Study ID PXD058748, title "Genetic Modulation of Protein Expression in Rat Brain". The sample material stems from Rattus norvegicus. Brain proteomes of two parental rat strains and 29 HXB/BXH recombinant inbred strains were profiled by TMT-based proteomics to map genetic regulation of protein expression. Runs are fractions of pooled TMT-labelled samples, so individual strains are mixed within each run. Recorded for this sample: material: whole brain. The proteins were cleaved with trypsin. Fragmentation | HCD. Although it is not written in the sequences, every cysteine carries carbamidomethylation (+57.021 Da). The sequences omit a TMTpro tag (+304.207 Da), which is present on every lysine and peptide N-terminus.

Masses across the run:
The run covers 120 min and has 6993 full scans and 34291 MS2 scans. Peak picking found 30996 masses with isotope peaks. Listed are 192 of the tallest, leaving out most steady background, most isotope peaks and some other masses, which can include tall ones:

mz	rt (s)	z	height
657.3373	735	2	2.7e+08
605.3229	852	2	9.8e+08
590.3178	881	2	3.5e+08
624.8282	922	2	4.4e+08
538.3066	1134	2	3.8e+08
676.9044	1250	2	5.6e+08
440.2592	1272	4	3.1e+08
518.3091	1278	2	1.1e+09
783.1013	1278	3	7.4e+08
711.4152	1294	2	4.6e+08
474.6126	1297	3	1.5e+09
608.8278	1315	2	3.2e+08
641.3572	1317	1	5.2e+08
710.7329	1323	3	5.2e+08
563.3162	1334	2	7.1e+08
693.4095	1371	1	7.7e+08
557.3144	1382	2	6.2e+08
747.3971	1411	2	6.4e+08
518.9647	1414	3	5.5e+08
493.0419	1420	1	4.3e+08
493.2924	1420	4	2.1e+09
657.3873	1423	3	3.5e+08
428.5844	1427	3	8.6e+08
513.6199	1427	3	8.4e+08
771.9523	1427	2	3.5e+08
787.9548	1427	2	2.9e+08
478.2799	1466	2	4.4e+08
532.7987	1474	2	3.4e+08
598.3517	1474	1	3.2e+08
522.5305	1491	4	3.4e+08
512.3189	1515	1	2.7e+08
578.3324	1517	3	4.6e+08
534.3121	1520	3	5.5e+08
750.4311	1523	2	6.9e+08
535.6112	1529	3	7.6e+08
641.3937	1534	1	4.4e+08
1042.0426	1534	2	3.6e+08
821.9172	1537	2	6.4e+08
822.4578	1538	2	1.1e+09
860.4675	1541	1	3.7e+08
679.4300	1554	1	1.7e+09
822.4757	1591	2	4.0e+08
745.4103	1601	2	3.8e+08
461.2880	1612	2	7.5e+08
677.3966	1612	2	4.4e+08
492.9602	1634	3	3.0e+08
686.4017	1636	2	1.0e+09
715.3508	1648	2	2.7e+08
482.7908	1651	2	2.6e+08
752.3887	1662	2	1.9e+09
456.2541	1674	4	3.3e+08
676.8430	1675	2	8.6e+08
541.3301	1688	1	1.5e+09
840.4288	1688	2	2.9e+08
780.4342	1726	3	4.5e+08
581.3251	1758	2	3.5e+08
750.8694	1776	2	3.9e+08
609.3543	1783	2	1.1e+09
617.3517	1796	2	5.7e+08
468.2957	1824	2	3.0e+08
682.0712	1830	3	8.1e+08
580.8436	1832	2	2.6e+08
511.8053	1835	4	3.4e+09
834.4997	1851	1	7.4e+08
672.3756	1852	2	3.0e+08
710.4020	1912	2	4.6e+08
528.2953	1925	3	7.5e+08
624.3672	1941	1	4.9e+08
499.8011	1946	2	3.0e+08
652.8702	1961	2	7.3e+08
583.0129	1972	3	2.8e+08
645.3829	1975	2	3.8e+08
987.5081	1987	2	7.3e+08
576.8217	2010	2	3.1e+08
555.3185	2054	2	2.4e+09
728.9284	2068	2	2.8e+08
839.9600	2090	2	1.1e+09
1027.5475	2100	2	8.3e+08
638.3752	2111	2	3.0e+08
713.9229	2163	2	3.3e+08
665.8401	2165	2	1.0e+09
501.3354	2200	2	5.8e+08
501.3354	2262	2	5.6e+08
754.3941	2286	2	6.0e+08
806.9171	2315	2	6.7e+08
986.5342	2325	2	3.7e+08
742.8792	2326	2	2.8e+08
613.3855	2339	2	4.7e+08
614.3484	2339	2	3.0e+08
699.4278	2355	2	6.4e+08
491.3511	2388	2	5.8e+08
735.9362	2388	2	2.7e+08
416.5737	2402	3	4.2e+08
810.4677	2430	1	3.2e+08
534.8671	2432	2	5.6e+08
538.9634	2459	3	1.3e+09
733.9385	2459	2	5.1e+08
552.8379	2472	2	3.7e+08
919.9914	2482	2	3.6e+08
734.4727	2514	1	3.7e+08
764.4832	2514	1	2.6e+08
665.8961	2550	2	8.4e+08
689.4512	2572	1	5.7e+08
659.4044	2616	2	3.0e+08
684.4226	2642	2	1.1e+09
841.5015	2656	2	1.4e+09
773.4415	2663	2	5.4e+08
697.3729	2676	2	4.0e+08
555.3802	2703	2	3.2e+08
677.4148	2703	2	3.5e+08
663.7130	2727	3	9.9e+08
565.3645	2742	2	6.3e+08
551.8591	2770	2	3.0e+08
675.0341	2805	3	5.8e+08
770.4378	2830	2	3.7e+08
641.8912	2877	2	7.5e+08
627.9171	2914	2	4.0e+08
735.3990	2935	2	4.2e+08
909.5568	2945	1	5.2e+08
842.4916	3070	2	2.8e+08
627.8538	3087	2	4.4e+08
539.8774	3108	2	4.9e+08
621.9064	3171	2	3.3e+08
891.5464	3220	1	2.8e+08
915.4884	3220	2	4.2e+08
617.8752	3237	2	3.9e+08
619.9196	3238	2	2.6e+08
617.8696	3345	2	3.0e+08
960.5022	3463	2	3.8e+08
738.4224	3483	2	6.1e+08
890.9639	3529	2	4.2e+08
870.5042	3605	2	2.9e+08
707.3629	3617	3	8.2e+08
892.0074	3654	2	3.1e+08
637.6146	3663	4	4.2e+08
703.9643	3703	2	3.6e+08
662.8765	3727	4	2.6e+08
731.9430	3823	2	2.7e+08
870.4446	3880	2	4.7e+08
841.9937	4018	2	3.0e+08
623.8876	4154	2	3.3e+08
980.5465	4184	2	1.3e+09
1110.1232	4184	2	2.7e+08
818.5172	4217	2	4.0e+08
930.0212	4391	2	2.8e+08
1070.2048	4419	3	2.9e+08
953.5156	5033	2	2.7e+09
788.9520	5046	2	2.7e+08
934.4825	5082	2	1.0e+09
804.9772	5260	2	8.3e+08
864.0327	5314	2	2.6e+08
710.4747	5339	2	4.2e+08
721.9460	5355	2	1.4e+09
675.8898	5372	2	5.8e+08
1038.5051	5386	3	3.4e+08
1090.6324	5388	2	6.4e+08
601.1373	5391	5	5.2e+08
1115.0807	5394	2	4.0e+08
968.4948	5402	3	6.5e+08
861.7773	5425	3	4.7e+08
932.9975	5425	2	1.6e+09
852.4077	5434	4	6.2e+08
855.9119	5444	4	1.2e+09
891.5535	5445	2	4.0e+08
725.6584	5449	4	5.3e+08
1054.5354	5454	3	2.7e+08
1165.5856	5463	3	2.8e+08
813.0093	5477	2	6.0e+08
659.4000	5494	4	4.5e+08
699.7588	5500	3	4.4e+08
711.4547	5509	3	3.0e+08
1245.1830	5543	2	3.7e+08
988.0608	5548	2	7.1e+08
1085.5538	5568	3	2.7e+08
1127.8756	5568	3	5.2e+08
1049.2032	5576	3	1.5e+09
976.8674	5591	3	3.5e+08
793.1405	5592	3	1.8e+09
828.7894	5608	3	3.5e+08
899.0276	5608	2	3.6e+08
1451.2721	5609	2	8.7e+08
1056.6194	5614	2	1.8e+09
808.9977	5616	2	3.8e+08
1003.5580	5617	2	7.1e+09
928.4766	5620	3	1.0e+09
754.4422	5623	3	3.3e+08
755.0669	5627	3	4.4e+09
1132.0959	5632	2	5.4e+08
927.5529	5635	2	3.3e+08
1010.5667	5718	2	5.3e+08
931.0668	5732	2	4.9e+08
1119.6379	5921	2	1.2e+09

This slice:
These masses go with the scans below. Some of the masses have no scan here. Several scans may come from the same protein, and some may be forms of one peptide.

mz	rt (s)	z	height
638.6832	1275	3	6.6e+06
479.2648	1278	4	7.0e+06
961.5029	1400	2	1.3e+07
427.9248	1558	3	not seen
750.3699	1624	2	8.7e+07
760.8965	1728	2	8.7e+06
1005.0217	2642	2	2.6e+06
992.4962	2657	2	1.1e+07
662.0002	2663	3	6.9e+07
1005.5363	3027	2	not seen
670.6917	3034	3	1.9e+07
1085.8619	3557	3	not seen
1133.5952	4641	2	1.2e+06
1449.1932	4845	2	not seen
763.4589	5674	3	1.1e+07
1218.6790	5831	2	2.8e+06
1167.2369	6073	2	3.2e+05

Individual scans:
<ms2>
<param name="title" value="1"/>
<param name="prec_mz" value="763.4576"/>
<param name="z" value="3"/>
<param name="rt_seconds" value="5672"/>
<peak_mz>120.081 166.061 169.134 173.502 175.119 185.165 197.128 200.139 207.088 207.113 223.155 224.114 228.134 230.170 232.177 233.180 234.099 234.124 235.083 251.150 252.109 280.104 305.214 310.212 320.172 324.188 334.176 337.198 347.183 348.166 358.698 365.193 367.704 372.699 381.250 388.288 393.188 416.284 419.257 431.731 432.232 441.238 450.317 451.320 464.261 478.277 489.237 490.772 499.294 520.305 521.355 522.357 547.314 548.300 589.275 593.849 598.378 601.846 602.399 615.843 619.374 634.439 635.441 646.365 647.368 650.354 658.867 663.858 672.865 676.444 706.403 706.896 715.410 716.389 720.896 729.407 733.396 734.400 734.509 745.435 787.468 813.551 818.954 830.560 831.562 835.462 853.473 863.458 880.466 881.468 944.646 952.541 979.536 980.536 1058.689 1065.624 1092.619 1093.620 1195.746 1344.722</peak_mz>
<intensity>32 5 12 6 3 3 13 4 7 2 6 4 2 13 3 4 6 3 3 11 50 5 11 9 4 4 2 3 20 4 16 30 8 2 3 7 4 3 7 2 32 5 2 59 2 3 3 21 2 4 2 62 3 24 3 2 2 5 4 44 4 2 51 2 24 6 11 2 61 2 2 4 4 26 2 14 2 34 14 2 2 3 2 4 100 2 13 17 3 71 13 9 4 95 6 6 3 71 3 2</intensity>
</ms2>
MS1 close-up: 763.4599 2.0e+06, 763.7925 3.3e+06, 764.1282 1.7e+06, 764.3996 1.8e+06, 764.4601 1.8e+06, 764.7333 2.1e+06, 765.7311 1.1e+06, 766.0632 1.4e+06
Peaks accounted for: y1+ +K = 451.320; y2+ +A = 522.357; y3+ +L = 635.441; y4+ +V = 734.509; y5+ +P = 831.562; y5++ = 416.284; y6+ +L = 944.646; y7+ +N = 1058.689; y8+ +H = 1195.746; y8++ = 598.378; b1+ +N = 419.257; b2+ +E = 548.300; b3+ +V = 647.368; b4+ +S = 734.400; b5+ +F = 881.468; b6+ +V = 980.536; b7+ +I = 1093.620; b8++ +H = 615.843; b9+ +N = 1344.722; b9++ = 672.865; b10++ +L = 729.407; b4-H2O+ = 716.389; b5-H2O+ = 863.458; b9-H2O++ = 663.858; b10-NH3++ = 720.896; b12-NH3++ = 818.954; a2+ = 520.305; a3+ = 619.374; a4+ = 706.403; a5+ = 853.473; a6+ = 952.541; a7+ = 1065.624; internal PV-CO = 169.134; internal PV = 197.128; internal NL-CO = 200.139; internal IH-CO = 223.155; internal HN-CO = 224.114; internal NL = 228.134; internal IH = 251.150; internal HN = 252.109; internal LPV = 310.212; internal VSF = 334.176; internal IHN = 365.193; internal PVLA = 381.250; internal VIHN = 464.261; internal IHNL = 478.277; imm F = 120.081; tag ion = 305.214
Assignment: NEVSFVIHNLPVLAK
Probability: 99%
Protein: Selenide, water dikinase 1 (Sephs1, A6JLZ9)

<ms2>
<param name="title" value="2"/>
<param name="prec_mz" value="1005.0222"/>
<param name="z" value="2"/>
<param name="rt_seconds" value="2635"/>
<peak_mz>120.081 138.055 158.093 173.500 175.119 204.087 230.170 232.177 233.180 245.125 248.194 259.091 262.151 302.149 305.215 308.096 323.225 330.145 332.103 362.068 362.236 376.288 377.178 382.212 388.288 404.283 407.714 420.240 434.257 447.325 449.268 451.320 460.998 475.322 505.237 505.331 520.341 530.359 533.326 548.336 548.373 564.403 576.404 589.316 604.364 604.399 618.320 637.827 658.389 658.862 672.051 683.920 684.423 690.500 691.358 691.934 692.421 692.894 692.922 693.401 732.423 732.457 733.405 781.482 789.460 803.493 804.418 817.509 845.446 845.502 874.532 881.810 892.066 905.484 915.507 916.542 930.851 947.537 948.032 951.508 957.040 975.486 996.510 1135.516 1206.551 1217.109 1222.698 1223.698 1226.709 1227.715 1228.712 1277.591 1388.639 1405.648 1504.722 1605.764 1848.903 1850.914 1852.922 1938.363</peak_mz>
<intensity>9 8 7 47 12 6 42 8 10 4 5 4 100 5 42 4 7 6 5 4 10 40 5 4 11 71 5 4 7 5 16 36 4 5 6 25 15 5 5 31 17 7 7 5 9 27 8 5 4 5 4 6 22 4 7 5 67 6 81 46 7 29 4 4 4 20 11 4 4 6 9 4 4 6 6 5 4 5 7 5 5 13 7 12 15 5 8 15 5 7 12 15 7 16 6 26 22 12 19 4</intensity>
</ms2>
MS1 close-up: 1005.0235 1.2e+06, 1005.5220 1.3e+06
Peaks accounted for: y1+ +R = 175.119; y2+ +S = 262.151; y3+ +D = 377.178; y4+ +Q = 505.237; y5+ +L = 618.320; y7+ +SV = 804.418; y9+ +GN = 975.486; y10+ +C = 1135.516; y11+ +A = 1206.551; y12+ +A = 1277.591; y13+ +Q = 1405.648; y14+ +V = 1504.722; y15+ +T = 1605.764; b1+ +V = 404.283; b2+ +T = 505.331; b3+ +V = 604.399; b4+ +Q = 732.457; b5+ +A = 803.493; b6+ +A = 874.532; y1-NH3+ = 158.093; y2-NH3+ = 245.125; a1+ = 376.288; a3+ = 576.404; p-NH3++ = 996.510; internal CGN = 332.103; tag ion = 305.215
Assignment: VTVQAACGNSVLQDSR
Probability: 99%
Protein: Sortilin-related VPS10 domain containing receptor 2 (Sorcs2, D3ZW09)

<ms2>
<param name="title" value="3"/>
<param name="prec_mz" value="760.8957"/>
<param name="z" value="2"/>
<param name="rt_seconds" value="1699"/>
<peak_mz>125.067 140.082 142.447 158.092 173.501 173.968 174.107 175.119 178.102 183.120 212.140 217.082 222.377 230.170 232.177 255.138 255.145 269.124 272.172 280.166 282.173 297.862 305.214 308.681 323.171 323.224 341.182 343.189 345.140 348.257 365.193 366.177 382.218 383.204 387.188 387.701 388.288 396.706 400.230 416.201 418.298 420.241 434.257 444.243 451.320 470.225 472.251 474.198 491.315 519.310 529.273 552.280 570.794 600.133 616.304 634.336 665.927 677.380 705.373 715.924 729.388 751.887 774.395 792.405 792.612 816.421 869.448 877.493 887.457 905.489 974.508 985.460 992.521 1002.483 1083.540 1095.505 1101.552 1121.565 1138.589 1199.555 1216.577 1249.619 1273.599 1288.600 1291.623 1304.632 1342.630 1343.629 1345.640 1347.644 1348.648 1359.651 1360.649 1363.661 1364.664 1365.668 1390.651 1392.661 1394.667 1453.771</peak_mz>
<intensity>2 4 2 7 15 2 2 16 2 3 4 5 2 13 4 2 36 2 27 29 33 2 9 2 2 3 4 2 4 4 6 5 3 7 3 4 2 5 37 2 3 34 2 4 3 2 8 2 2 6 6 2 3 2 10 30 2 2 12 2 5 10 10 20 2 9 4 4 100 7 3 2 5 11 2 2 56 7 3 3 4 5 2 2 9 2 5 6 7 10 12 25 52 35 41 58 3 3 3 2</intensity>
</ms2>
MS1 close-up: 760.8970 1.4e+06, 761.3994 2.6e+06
Peaks accounted for: y1+ +R = 175.119; y2+ +P = 272.172; y3+ +Q = 400.230; y4+ +E = 529.273; y5+ +S = 616.304; y6+ +L = 729.388; y7+ +S = 816.421; y8+ +A = 887.457; y9+ +D = 1002.483; y10+ +V = 1101.552; b1+ +D = 420.241; b2+ +V = 519.310; b3+ +D = 634.336; b4+ +A = 705.373; b5+ +S = 792.405; b6+ +L = 905.489; b7+ +S = 992.521; b8+ +E = 1121.565; b9+ +Q = 1249.619; y1-NH3+ = 158.092; y2-NH3+ = 255.145; y3-H2O+ = 382.218; y3-NH3+ = 383.204; y8-H2O+ = 869.448; y9-NH3+ = 985.460; y10-H2O+ = 1083.540; b5-H2O+ = 774.395; b7-H2O+ = 974.508; a2+ = 491.315; a4+ = 677.380; a6+ = 877.493; p-H2O++ = 751.887; internal SE = 217.082; internal SEQ = 345.140; internal DASL = 387.188; tag ion = 305.214
Assignment: DVDASLSEQPR
Probability: 99%
Protein: Signal peptide peptidase-like 2B (Sppl2b, Q5PQL3)

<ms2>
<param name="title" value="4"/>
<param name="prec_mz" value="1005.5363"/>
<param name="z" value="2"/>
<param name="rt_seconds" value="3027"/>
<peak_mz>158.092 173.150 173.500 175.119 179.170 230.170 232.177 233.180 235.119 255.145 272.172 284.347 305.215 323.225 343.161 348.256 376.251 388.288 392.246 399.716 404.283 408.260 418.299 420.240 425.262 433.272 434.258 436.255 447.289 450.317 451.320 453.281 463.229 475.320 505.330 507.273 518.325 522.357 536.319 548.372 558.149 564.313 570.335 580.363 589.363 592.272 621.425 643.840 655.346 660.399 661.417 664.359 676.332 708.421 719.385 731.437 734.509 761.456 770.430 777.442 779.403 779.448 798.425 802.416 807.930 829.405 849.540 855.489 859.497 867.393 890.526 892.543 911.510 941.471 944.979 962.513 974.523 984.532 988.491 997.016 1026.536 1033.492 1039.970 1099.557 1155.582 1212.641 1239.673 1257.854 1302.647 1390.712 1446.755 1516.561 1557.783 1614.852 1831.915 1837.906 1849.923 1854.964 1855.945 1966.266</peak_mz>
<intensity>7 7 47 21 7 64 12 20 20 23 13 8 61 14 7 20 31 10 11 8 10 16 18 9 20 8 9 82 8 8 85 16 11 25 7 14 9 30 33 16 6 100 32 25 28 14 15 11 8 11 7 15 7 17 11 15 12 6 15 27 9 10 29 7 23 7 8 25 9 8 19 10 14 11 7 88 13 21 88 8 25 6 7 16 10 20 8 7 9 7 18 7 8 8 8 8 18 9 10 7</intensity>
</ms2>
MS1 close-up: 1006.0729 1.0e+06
Peaks accounted for: y1+ +K = 451.320; y2+ +E = 580.363; y3+ +Q = 708.421; y4+ +F = 855.489; y5+ +E = 984.532; y6+ +D = 1099.557; y7+ +L = 1212.641; y9+ +PH = 1446.755; b1+ +M = 436.255; b2+ +Q = 564.313; b4+ +PH = 798.425; b5+ +L = 911.510; b6+ +D = 1026.536; b7+ +E = 1155.582; b8+ +F = 1302.647; y10-NH3+ = 1557.783; y10-NH3++ = 779.403; a1+ = 408.260; a2+ = 536.319; a4+ = 770.430; p-NH3++ = 997.016; internal PHLD = 463.229; internal PHLDE = 592.272; tag ion = 305.215
Assignment: MQPHLDEFQEK
Probability: 99%
Protein: Apolipoprotein A-I (Apoa1, P04639)

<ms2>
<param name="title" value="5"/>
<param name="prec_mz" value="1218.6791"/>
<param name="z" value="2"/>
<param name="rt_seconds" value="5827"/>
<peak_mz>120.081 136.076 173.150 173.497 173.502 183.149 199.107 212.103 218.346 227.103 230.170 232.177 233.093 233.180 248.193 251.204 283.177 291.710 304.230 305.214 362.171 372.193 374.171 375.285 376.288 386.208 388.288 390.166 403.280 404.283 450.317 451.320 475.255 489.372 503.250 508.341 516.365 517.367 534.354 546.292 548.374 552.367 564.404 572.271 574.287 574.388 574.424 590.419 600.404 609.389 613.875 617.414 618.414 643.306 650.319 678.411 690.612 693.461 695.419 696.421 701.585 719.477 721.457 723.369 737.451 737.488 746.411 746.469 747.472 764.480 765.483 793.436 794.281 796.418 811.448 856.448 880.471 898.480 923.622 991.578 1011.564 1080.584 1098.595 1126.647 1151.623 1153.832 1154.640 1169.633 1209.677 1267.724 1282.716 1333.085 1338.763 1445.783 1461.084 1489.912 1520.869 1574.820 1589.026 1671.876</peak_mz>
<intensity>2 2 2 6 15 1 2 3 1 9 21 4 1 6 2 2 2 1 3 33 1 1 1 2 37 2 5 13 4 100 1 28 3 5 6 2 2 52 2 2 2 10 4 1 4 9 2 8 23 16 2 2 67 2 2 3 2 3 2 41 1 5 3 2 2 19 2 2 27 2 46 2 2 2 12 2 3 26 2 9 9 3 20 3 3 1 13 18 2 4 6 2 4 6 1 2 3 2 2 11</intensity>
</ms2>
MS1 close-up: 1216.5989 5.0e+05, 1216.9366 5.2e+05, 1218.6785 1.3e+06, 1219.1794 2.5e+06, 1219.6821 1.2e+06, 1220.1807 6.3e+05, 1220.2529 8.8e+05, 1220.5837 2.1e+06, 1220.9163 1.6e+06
Peaks accounted for: y1+ +K = 451.320; y2+ +T = 552.367; y3+ +G = 609.389; y4+ +S = 696.421; y5+ +D = 811.448; y6+ +S = 898.480; y7+ +L = 1011.564; y8+ +S = 1098.595; y9+ +A = 1169.633; y10+ +I = 1282.716; y11+ +Y = 1445.783; y12+ +E = 1574.820; y13+ +P = 1671.876; b1+ +V = 404.283; b2+ +L = 517.367; b3+ +T = 618.414; b4+ +F = 765.483; b6+ +PE = 991.578; b7+ +Y = 1154.640; b8+ +I = 1267.724; b9+ +A = 1338.763; y2-H2O+ = 534.354; y4-H2O+ = 678.411; y5-H2O+ = 793.436; y6-H2O+ = 880.471; y8-H2O+ = 1080.584; y9-H2O+ = 1151.623; b3-H2O+ = 600.404; b4-H2O+ = 747.472; b11-H2O+ = 1520.869; a1+ = 376.288; a2+ = 489.372; a3+ = 590.419; a4+ = 737.488; a7+ = 1126.647; p-H2O++ = 1209.677; internal PE-CO = 199.107; internal PE = 227.103; internal FPE = 374.171; internal PEY = 390.166; internal PEYI = 503.250; internal PEYIA = 574.287; imm F = 120.081; imm Y = 136.076; tag ion = 305.214
Assignment: VLTFPEYIASLSDSGTK
Probability: 99%
Protein: RCG46046 (Astn1, A6ID38)

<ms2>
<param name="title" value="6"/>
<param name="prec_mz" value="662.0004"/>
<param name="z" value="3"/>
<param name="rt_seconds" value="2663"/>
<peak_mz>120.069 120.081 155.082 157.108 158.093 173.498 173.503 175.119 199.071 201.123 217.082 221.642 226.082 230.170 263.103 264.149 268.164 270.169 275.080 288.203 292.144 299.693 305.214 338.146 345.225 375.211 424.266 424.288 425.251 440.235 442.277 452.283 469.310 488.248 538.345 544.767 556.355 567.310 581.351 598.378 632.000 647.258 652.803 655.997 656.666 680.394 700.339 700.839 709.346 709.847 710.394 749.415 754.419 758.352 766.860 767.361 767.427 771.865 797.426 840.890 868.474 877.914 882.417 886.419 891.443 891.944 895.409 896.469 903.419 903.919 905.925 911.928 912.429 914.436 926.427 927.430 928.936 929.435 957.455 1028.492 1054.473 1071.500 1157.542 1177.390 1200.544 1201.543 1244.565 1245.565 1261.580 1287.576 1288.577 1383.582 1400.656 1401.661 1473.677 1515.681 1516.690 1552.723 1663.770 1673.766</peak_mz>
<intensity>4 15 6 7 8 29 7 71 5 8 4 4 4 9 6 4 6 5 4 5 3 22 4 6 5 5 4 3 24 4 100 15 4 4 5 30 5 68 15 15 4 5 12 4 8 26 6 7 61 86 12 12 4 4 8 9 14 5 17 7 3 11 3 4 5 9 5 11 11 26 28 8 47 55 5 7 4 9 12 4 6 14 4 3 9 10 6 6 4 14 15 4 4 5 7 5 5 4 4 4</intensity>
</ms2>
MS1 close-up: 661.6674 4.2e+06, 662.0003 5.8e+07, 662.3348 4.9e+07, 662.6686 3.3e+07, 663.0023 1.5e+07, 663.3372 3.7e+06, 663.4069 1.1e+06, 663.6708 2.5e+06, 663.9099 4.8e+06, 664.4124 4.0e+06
Peaks accounted for: y1+ +R = 175.119; y2+ +L = 288.203; y3+ +G = 345.225; y4+ +P = 442.277; y4++ = 221.642; y5+ +R = 598.378; y5++ = 299.693; y9++ = 544.767; y11++ +SE = 652.803; y12++ +L = 709.346; y13++ +D = 766.860; b1+ +F = 452.283; b2+ +D = 567.310; b3+ +L = 680.394; b4+ +S = 767.427; b5+ +E = 896.469; b10++ = 771.865; y1-H2O+ = 157.108; y1-NH3+ = 158.093; y4-H2O+ = 424.266; y4-NH3+ = 425.251; y5-NH3+ = 581.351; y6-NH3+ = 710.394; y7-NH3+ = 797.426; y8-NH3+ = 957.455; y9-NH3+ = 1071.500; y10-NH3+ = 1200.544; y11-NH3+ = 1287.576; y12-NH3+ = 1400.656; y12-H2O++ = 700.339; y12-NH3++ = 700.839; y13-NH3+ = 1515.681; y13-NH3++ = 758.352; b4-H2O+ = 749.415; a1+ = 424.288; a5+ = 868.474; p-H2O+++ = 655.997; internal PG = 155.082; internal SE-H2O = 199.071; internal LS = 201.123; internal SE = 217.082; internal PGL = 268.164; internal NC = 275.080; imm F = 120.081; tag ion = 305.214; y12++ M+1 = 709.847; y13++ M+1 = 767.361; y10-NH3+ M+1 = 1201.543; y11-NH3+ M+1 = 1288.577; y12-NH3+ M+1 = 1401.661; y13-NH3+ M+1 = 1516.690
Assignment: FDLSENCSERPGLR
Probability: 99%
Protein: Dynactin subunit 1 (Dctn1, P28023)

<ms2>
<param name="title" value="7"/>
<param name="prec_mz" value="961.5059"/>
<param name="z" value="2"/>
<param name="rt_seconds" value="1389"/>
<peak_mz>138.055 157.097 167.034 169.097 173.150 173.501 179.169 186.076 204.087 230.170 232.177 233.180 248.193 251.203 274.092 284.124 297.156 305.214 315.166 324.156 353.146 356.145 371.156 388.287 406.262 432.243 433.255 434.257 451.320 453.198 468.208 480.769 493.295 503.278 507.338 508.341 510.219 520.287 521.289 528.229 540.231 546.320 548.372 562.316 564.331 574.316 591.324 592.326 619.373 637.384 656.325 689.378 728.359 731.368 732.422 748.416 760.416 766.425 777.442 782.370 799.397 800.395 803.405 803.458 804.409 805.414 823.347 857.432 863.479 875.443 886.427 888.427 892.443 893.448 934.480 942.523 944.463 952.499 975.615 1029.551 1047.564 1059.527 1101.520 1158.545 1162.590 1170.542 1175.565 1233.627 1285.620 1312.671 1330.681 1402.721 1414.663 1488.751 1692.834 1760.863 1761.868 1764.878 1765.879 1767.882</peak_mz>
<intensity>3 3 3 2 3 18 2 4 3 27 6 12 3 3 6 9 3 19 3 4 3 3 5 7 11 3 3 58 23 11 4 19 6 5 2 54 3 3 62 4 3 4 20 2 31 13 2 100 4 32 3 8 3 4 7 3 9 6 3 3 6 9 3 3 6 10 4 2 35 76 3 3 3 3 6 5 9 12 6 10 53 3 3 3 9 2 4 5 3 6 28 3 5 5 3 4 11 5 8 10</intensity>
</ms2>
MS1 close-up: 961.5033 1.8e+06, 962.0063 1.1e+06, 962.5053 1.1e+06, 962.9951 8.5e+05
Peaks accounted for: y1+ +K = 451.320; y2+ +G = 508.341; y3+ +E = 637.384; y4+ +E = 766.425; y5+ +P = 863.479; y6++ +P = 480.769; y7+ +S = 1047.564; y8+ +D = 1162.590; y9+ +A = 1233.627; y10+ +P = 1330.681; y12+ +SA = 1488.751; b1+ +E = 434.257; b2+ +S = 521.289; b3+ +A = 592.326; b4+ +P = 689.378; b5+ +A = 760.416; b6+ +D = 875.443; b8+ +SP = 1059.527; b10+ +PE = 1285.620; b11+ +E = 1414.663; y3-H2O+ = 619.373; y4-H2O+ = 748.416; y6-H2O+ = 942.523; y7-H2O+ = 1029.551; y10-H2O+ = 1312.671; b2-H2O+ = 503.278; b3-H2O+ = 574.316; b6-H2O+ = 857.432; b7-H2O+ = 944.463; a1+ = 406.262; a2+ = 493.295; a3+ = 564.331; a5+ = 732.422; p-H2O++ = 952.499; internal AP = 169.097; internal PAD = 284.124; internal PPE = 324.156; internal PEE = 356.145; internal PADS = 371.156; internal PPEE = 453.198; internal PADSP = 468.208; internal PPEEG = 510.219; tag ion = 305.214
Assignment: ESAPADSPPEEGK
Probability: 99%
Protein: Isoform 3 of Breast carcinoma-amplified sequence 1 homolog (Bcas1, Q3ZB98-3) (or a close relative)

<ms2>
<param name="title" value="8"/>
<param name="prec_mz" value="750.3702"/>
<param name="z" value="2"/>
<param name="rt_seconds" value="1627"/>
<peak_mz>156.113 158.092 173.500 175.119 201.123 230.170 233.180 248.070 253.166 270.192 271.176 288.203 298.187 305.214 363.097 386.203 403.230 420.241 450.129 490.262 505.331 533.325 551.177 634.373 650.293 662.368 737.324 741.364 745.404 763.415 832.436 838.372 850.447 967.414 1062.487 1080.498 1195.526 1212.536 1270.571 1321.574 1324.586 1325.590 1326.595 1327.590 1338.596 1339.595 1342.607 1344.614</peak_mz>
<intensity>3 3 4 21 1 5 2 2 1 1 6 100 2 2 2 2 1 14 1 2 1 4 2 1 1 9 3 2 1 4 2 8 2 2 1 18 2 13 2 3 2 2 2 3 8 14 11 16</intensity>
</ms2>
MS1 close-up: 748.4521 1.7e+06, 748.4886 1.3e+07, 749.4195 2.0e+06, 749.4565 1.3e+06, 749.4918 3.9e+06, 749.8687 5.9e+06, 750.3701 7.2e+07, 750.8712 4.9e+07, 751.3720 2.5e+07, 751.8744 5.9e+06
Peaks accounted for: y1+ +R = 175.119; y2+ +I = 288.203; y3+ +D = 403.230; y4+ +S = 490.262; y5+ +C = 650.293; y6+ +S = 737.324; y7+ +T = 838.372; y8+ +E = 967.414; y9+ +L = 1080.498; b1+ +D = 420.241; b2+ +L = 533.325; b3+ +E = 662.368; b4+ +T = 763.415; b5+ +S = 850.447; b8+ +CSD = 1212.536; y1-NH3+ = 158.092; y2-H2O+ = 270.192; y2-NH3+ = 271.176; y3-NH3+ = 386.203; y9-H2O+ = 1062.487; b4-H2O+ = 745.404; b5-H2O+ = 832.436; a2+ = 505.331; a3+ = 634.373; p-H2O++ = 741.364; internal SC = 248.070; internal CSD = 363.097; internal SCSD = 450.129; tag ion = 305.214
Assignment: DLETSCSDIR
Probability: 99%
Protein: Dynactin subunit 1 (Dctn1, P28023)

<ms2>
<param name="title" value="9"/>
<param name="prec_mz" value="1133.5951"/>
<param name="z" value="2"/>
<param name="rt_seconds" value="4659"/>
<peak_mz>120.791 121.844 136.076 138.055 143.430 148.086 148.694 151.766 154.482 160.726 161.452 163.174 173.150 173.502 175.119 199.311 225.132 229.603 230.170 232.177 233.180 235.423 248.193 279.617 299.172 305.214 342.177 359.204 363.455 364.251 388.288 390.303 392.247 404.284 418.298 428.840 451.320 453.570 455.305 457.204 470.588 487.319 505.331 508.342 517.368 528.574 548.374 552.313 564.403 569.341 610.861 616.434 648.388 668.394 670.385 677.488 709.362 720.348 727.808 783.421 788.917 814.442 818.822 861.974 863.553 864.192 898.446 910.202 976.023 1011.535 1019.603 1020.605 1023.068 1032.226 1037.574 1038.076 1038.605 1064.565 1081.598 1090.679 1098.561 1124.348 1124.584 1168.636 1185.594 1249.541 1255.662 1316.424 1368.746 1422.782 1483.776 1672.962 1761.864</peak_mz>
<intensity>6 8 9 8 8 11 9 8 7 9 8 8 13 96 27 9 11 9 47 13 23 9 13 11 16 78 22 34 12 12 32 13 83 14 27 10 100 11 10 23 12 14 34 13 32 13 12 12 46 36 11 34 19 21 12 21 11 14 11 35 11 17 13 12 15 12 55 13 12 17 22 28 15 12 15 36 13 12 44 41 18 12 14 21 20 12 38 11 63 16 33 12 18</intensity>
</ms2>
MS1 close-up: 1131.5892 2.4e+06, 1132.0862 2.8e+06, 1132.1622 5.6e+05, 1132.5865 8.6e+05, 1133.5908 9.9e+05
Peaks accounted for: y1+ +R = 175.119; y3+ +PS = 359.204; y5+ +PL = 569.341; y6+ +T = 670.385; y8+ +GS = 814.442; y11+ +PGL = 1081.598; y12+ +S = 1168.636; y13+ +S = 1255.662; y14+ +I = 1368.746; y15+ +D = 1483.776; y17+ +YD = 1761.864; b1+ +S = 392.247; b2+ +I = 505.331; b3+ +Y = 668.394; b4+ +D = 783.421; b5+ +D = 898.446; b6+ +I = 1011.535; b7+ +S = 1098.561; b8+ +S = 1185.594; y3-NH3+ = 342.177; y5-NH3+ = 552.313; y11-NH3+ = 1064.565; b2-H2O+ = 487.319; a1+ = 364.251; p-H2O++ = 1124.584; imm Y = 136.076; tag ion = 305.214
Assignment: SIYDDISSPGLGSTPLPSR
Probability: 99%
Protein: Nucleoporin NUP35 (Nup35, Q68FY1)

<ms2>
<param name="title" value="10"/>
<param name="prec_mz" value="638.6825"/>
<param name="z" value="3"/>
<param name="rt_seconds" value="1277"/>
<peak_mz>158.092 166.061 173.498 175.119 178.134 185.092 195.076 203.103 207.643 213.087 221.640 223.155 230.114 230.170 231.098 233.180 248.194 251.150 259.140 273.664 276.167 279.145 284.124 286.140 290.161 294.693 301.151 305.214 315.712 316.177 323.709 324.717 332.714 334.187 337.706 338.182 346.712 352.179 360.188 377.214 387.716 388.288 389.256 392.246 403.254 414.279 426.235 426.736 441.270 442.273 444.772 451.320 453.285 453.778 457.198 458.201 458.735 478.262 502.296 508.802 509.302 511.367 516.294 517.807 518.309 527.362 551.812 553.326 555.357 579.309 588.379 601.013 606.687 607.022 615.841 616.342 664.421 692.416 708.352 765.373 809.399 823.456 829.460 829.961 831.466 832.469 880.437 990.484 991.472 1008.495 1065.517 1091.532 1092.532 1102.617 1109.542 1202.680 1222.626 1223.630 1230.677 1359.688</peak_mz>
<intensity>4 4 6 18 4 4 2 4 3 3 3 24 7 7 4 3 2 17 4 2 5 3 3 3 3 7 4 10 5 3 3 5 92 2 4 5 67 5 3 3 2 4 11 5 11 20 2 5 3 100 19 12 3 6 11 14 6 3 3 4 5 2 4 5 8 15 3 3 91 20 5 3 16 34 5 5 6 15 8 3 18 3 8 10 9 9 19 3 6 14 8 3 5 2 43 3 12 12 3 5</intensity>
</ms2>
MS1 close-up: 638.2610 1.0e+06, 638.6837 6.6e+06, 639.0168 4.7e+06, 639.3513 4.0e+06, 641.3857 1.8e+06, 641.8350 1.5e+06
Peaks accounted for: y1+ +R = 175.119; y2+ +T = 276.167; y3+ +T = 377.214; y4+ +T = 478.262; y5+ +T = 579.309; y5++ = 290.161; y6+ +E = 708.352; y7+ +T = 809.399; y8+ +A = 880.437; y9+ +Q = 1008.495; y10+ +T = 1109.542; y11+ +I = 1222.626; y12+ +H = 1359.688; b1+ +H = 442.273; b1++ = 221.640; b2+ +I = 555.357; b3+ +H = 692.416; b3++ = 346.712; b4++ +I = 403.254; b5++ +T = 453.778; b6++ +Q = 517.807; b7++ +A = 553.326; y1-NH3+ = 158.092; y2-NH3+ = 259.140; y3-NH3+ = 360.188; y9-H2O+ = 990.484; y9-NH3+ = 991.472; y10-H2O+ = 1091.532; b3-H2O++ = 337.706; b5-H2O++ = 444.772; b6-H2O++ = 508.802; a1+ = 414.279; a2+ = 527.362; a3+ = 664.421; internal TT-H2O = 185.092; internal TT = 203.103; internal TE-H2O = 213.087; internal IH-CO = 223.155; internal TQ = 230.114; internal TE = 231.098; internal IH = 251.150; internal TQA = 301.151; tag ion = 305.214; b6-H2O++ M+1 = 509.302; y11+ M+1 = 1223.630
Assignment: HIHITQATETTTTR
Probability: 99%
Protein: Clathrin interactor 1 (Clint1, A0A0G2JW94)

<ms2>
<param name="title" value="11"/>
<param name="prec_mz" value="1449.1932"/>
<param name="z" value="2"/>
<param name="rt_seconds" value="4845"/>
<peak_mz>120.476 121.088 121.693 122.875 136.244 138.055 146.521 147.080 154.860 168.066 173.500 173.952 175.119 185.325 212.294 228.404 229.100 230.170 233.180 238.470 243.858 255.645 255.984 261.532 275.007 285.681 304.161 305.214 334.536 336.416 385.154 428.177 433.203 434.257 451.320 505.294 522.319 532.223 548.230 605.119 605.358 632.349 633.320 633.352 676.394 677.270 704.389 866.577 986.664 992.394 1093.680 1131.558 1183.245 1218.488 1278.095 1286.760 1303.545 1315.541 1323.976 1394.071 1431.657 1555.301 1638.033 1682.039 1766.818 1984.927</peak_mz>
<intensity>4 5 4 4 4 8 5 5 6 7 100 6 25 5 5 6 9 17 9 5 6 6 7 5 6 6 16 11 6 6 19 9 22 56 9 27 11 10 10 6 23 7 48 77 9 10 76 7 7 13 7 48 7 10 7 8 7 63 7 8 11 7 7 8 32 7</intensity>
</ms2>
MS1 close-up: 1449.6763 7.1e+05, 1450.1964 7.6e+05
Peaks accounted for: y1+ +R = 175.119; y2+ +E = 304.161; y3+ +E = 433.203; y4+ +D = 548.230; y5+ +E = 677.270; y7+ +WE = 992.394; y9+ +PE = 1218.488; y10+ +P = 1315.541; y15+ = 1766.818; b1+ +E = 434.257; b2+ +A = 505.294; b3+ +Q = 633.352; b4+ +A = 704.389; b9+ = 1131.558; a3+ = 605.358; a4+ = 676.394; internal PTGGD = 428.177; tag ion = 305.214
Assignment: EAQAPTGGDPAGLLPPEWEEDEER
Probability: 99%
Protein: Charged multivesicular body protein 7 (Chmp7, D4A7H9)

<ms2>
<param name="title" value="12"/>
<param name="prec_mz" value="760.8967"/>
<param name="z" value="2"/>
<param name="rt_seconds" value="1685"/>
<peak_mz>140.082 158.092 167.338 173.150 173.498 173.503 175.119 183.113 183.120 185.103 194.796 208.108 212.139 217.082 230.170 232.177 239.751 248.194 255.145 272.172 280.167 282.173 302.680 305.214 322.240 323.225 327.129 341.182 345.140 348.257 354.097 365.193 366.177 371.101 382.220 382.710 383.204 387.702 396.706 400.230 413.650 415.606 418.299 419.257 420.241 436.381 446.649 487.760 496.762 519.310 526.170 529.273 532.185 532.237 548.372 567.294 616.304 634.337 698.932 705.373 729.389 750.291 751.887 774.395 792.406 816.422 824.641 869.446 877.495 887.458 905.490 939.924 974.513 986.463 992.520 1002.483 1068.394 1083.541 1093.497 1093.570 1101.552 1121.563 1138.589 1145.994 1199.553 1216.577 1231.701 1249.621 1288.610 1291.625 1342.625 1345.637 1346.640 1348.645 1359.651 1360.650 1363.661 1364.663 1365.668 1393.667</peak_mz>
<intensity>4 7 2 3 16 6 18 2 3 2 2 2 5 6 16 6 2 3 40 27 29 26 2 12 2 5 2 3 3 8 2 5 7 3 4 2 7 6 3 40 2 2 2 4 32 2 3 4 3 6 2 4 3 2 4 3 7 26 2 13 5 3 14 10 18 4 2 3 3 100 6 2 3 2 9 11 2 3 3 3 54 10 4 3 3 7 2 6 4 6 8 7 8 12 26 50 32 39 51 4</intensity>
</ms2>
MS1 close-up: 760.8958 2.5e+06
Same precursor as scan 3 and at about the same time. Recurring here: that scan's y3+, y4+, y5+, y6+, y7+, y8+, y9+ and y10+.
Peaks accounted for: y1+ +R = 175.119; y2+ +P = 272.172; y3+ +Q = 400.230; y4+ +E = 529.273; y5+ +S = 616.304; y6+ +L = 729.389; y7+ +S = 816.422; y8+ +A = 887.458; y9+ +D = 1002.483; y10+ +V = 1101.552; b1+ +D = 420.241; b2+ +V = 519.310; b3+ +D = 634.337; b4+ +A = 705.373; b5+ +S = 792.406; b6+ +L = 905.490; b7+ +S = 992.520; b8+ +E = 1121.563; b9+ +Q = 1249.621; y1-NH3+ = 158.092; y2-NH3+ = 255.145; y3-H2O+ = 382.220; y3-NH3+ = 383.204; y8-H2O+ = 869.446; y10-H2O+ = 1083.541; b5-H2O+ = 774.395; b7-H2O+ = 974.513; a6+ = 877.495; a8+ = 1093.570; p-H2O++ = 751.887; internal SE = 217.082; internal SEQ-H2O = 327.129; internal SEQ = 345.140; tag ion = 305.214
Assignment: DVDASLSEQPR
Probability: 99%
Protein: Signal peptide peptidase-like 2B (Sppl2b, Q5PQL3)

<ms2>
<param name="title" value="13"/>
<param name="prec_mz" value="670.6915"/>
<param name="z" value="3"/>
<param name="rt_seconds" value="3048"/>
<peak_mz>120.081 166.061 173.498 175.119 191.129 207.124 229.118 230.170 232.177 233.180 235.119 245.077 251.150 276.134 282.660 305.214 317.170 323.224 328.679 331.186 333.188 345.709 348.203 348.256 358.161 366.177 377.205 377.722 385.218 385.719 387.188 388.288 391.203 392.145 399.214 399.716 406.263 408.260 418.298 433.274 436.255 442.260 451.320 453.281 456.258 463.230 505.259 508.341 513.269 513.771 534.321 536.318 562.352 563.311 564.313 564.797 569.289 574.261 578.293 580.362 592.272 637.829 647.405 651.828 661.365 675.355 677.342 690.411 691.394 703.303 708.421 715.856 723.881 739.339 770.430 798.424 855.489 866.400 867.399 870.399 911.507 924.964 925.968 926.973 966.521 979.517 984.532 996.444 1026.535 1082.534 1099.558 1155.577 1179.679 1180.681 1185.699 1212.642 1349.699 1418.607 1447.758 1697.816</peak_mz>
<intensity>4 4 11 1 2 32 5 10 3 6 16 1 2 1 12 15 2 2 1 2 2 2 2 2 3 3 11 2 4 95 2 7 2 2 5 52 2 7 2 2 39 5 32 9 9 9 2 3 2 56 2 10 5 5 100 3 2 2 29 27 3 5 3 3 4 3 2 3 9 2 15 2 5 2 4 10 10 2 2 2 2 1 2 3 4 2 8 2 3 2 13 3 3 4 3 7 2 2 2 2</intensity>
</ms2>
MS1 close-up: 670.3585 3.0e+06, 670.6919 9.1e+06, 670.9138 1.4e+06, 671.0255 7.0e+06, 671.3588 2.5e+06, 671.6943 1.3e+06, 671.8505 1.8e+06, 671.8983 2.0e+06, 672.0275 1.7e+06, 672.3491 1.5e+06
Same neutral mass as scan 4, in a different charge state and at about the same time. Shared peaks include that scan's b7+, y1+, y2+, y3+, y4+, y5+, y6+ and y7+.
Peaks accounted for: y1+ +K = 451.320; y2+ +E = 580.362; y3+ +Q = 708.421; y4+ +F = 855.489; y5+ +E = 984.532; y6+ +D = 1099.558; y7+ +L = 1212.642; y8+ +H = 1349.699; y8++ = 675.355; y9++ +P = 723.881; b1+ +M = 436.255; b2+ +Q = 564.313; b3+ +P = 661.365; b4+ +H = 798.424; b4++ = 399.716; b5+ +L = 911.507; b5++ = 456.258; b6+ +D = 1026.535; b6++ = 513.771; b7+ +E = 1155.577; b7++ = 578.293; b8++ +F = 651.828; b9++ +Q = 715.856; y2-H2O+ = 562.352; y3-H2O+ = 690.411; y3-NH3+ = 691.394; y3-H2O++ = 345.709; y5-H2O+ = 966.521; y6-NH3+ = 1082.534; b4-NH3++ = 391.203; b6-NH3++ = 505.259; b7-H2O++ = 569.289; a1+ = 408.260; a2+ = 536.318; a4+ = 770.430; internal PH-CO = 207.124; internal LD = 229.118; internal PH = 235.119; internal DE = 245.077; internal HL = 251.150; internal FQ = 276.134; internal PHL = 348.203; internal LDE = 358.161; internal HLD = 366.177; internal DEF = 392.145; internal PHLD = 463.230; internal PHLDE = 592.272; internal PHLDEF = 739.339; imm F = 120.081; tag ion = 305.214
Assignment: MQPHLDEFQEK
Probability: 99%
Protein: Apolipoprotein A-I (Apoa1, P04639)

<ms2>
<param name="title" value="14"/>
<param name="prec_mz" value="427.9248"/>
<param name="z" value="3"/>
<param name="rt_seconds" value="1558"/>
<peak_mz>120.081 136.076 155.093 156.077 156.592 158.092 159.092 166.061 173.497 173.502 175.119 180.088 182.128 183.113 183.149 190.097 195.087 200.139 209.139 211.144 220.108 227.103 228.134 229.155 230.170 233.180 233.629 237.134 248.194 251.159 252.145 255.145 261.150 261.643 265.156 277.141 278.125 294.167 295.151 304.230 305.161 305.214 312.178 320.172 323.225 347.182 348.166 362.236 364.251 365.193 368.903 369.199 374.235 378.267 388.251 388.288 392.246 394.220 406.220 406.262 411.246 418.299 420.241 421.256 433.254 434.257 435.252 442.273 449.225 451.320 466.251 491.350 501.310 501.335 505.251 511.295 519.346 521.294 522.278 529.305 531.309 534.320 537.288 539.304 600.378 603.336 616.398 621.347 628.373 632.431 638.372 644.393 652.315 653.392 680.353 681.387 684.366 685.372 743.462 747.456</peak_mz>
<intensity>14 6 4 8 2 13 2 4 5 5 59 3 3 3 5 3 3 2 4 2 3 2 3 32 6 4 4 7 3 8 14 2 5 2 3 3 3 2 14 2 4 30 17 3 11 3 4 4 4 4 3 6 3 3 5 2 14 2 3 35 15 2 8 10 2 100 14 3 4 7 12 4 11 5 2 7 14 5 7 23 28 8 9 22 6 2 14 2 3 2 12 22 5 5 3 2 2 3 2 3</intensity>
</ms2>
Peaks accounted for: y1+ +R = 175.119; y2+ +H = 312.178; y2++ = 156.592; y3+ +V = 411.246; y4+ +Q = 539.304; y5+ +V = 638.372; y6+++ +L = 251.159; b1+ +E = 434.257; b2+ +P = 531.309; b3+ +L = 644.393; b4+ +V = 743.462; y1-NH3+ = 158.092; y2-H2O+ = 294.167; y2-NH3+ = 295.151; y3-NH3+ = 394.220; y4-H2O+ = 521.294; y4-NH3+ = 522.278; y4-NH3++ = 261.643; y5-NH3+ = 621.347; a1+ = 406.262; a3+ = 616.398; internal PL-CO = 183.149; internal VQ-CO = 200.139; internal VH-CO = 209.139; internal PL = 211.144; internal VQ = 228.134; internal VH = 237.134; internal QVH = 365.193; tag ion = 305.214
Assignment: EPLVQVHR
Probability: 99%
Protein: Transcriptional regulator ATRX (Atrx, A0A8I6GFB1)

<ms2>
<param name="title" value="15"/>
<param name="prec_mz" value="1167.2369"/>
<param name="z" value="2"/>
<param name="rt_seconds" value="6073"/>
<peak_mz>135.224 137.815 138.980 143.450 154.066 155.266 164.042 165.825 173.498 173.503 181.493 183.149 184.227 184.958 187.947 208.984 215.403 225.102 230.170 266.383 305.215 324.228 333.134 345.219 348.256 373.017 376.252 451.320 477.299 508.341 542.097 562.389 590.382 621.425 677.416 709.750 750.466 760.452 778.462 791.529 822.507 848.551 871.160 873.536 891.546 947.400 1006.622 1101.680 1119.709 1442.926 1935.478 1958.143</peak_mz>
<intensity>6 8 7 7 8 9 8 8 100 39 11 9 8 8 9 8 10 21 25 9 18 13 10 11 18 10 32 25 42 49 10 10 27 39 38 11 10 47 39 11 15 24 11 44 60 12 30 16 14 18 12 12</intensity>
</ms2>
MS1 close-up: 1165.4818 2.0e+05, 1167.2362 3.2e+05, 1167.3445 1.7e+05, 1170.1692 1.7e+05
Peaks accounted for: y1+ +K = 451.320; y2+ +G = 508.341; y3+ +L = 621.425; y5+ +AV = 791.529; y6+ +G = 848.551; y8+ +SA = 1006.622; y9+ +I = 1119.709; y12+ +PLL = 1442.926; b1+ +A = 376.252; b2+ +T = 477.299; b3+ +I = 590.382; b4+ +S = 677.416; b5+ +T = 778.462; b6+ +L = 891.546; b8+ +PL = 1101.680; b5-H2O+ = 760.452; b6-H2O+ = 873.536; a1+ = 348.256; a3+ = 562.389; a5+ = 750.466; internal LPL = 324.228; tag ion = 305.215
Assignment: ATISTLPLLISAGAVLGK
Probability: 99%
Protein: Blood group Rh(D) polypeptide (Rhd, O88298)

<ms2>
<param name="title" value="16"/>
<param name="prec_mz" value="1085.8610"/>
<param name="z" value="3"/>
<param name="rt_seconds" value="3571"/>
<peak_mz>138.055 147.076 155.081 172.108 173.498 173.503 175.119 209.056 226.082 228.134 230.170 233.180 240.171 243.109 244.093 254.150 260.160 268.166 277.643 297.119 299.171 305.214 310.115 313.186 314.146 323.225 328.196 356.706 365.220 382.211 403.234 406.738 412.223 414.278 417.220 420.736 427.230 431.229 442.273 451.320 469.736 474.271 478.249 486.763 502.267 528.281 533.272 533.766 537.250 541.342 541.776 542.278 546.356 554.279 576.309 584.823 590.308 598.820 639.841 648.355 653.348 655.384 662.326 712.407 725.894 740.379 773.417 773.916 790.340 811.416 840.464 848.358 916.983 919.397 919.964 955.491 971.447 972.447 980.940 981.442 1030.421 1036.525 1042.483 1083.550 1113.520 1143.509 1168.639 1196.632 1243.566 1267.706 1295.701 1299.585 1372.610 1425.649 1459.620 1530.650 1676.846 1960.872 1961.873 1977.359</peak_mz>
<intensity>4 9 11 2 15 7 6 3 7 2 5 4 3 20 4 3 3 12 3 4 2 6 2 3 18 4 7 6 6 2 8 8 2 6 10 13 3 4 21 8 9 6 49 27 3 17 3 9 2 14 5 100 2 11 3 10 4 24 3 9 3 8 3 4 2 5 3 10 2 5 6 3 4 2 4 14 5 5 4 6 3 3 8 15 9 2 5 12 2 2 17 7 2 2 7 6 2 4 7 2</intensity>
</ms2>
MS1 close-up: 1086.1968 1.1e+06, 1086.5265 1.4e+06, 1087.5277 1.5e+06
Peaks accounted for: y1+ +R = 175.119; y4+ +GAN = 417.220; y5+ +H = 554.279; y5++ = 277.643; y6+ +V = 653.348; y7+ +S = 740.379; y8+ +A = 811.416; y9+ +C = 971.447; y10+ +A = 1042.483; y11+ +A = 1113.520; y13+ +GE = 1299.585; y14+ +C = 1459.620; y15+ +A = 1530.650; y19+ = 1960.872; y19++ = 980.940; b1+ +H = 442.273; b2+ +V = 541.342; b3+ +N = 655.384; b3++ = 328.196; b4+ +G = 712.407; b4++ = 356.706; b5+ +Q = 840.464; b5++ = 420.736; b6+ +D = 955.491; b6++ = 478.249; b7+ +Q = 1083.550; b7++ = 542.278; b8+ +I = 1196.632; b8++ = 598.820; b9+ +V = 1295.701; b9++ = 648.355; y5-NH3+ = 537.250; b5-NH3++ = 412.223; b6-NH3++ = 469.736; b7-H2O++ = 533.272; b7-NH3++ = 533.766; b8-NH3++ = 590.308; b9-NH3++ = 639.841; b12-NH3++ = 773.417; a1+ = 414.278; a8+ = 1168.639; a9+ = 1267.706; internal PG = 155.081; internal GAN = 243.109; internal QD = 244.093; internal VPG = 254.150; internal PGL = 268.166; internal PGLY = 431.229; internal PGLYA = 502.267; tag ion = 305.214; y9+ M+1 = 972.447; y19++ M+1 = 981.442; y19+ M+1 = 1961.873
Assignment: HVNGQDQIVPGLYACGEAACASVHGANR
Probability: 99%
Protein: Succinate dehydrogenase [ubiquinone] flavoprotein subunit, mitochondrial (Sdha, Q920L2)

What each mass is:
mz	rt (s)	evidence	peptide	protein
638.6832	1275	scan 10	HIHITQATETTTTR	Clint1
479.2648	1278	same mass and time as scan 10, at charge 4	HIHITQATETTTTR	Clint1
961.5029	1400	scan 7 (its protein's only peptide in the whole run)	ESAPADSPPEEGK	Bcas1 (or a close relative) (rests on one peptide)
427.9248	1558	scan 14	EPLVQVHR	Atrx
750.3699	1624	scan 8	DLETSCSDIR	Dctn1
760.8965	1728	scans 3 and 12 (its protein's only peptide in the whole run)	DVDASLSEQPR	Sppl2b (rests on one peptide)
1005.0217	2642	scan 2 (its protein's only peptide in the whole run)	VTVQAACGNSVLQDSR	Sorcs2 (rests on one peptide)
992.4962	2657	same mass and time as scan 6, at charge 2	FDLSENCSERPGLR	Dctn1
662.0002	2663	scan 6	FDLSENCSERPGLR	Dctn1
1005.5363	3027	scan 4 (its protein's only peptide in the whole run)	MQPHLDEFQEK	Apoa1 (rests on one peptide)
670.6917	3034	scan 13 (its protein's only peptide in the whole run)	MQPHLDEFQEK	Apoa1 (rests on one peptide)
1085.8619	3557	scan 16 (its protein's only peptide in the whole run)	HVNGQDQIVPGLYACGEAACASVHGANR	Sdha (rests on one peptide)
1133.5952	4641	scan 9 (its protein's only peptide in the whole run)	SIYDDISSPGLGSTPLPSR	Nup35 (rests on one peptide)
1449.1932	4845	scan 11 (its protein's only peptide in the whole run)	EAQAPTGGDPAGLLPPEWEEDEER	Chmp7 (rests on one peptide)
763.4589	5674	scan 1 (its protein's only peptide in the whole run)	NEVSFVIHNLPVLAK	Sephs1 (rests on one peptide)
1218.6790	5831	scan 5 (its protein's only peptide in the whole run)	VLTFPEYIASLSDSGTK	Astn1 (rests on one peptide)
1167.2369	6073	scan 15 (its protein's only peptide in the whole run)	ATISTLPLLISAGAVLGK	Rhd (rests on one peptide)

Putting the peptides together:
- Scans 6 and 8: 2 peptides of Dynactin subunit 1 (Dctn1, P28023). These scans cover residues 629-642 and 785-794 of its 1280 residues.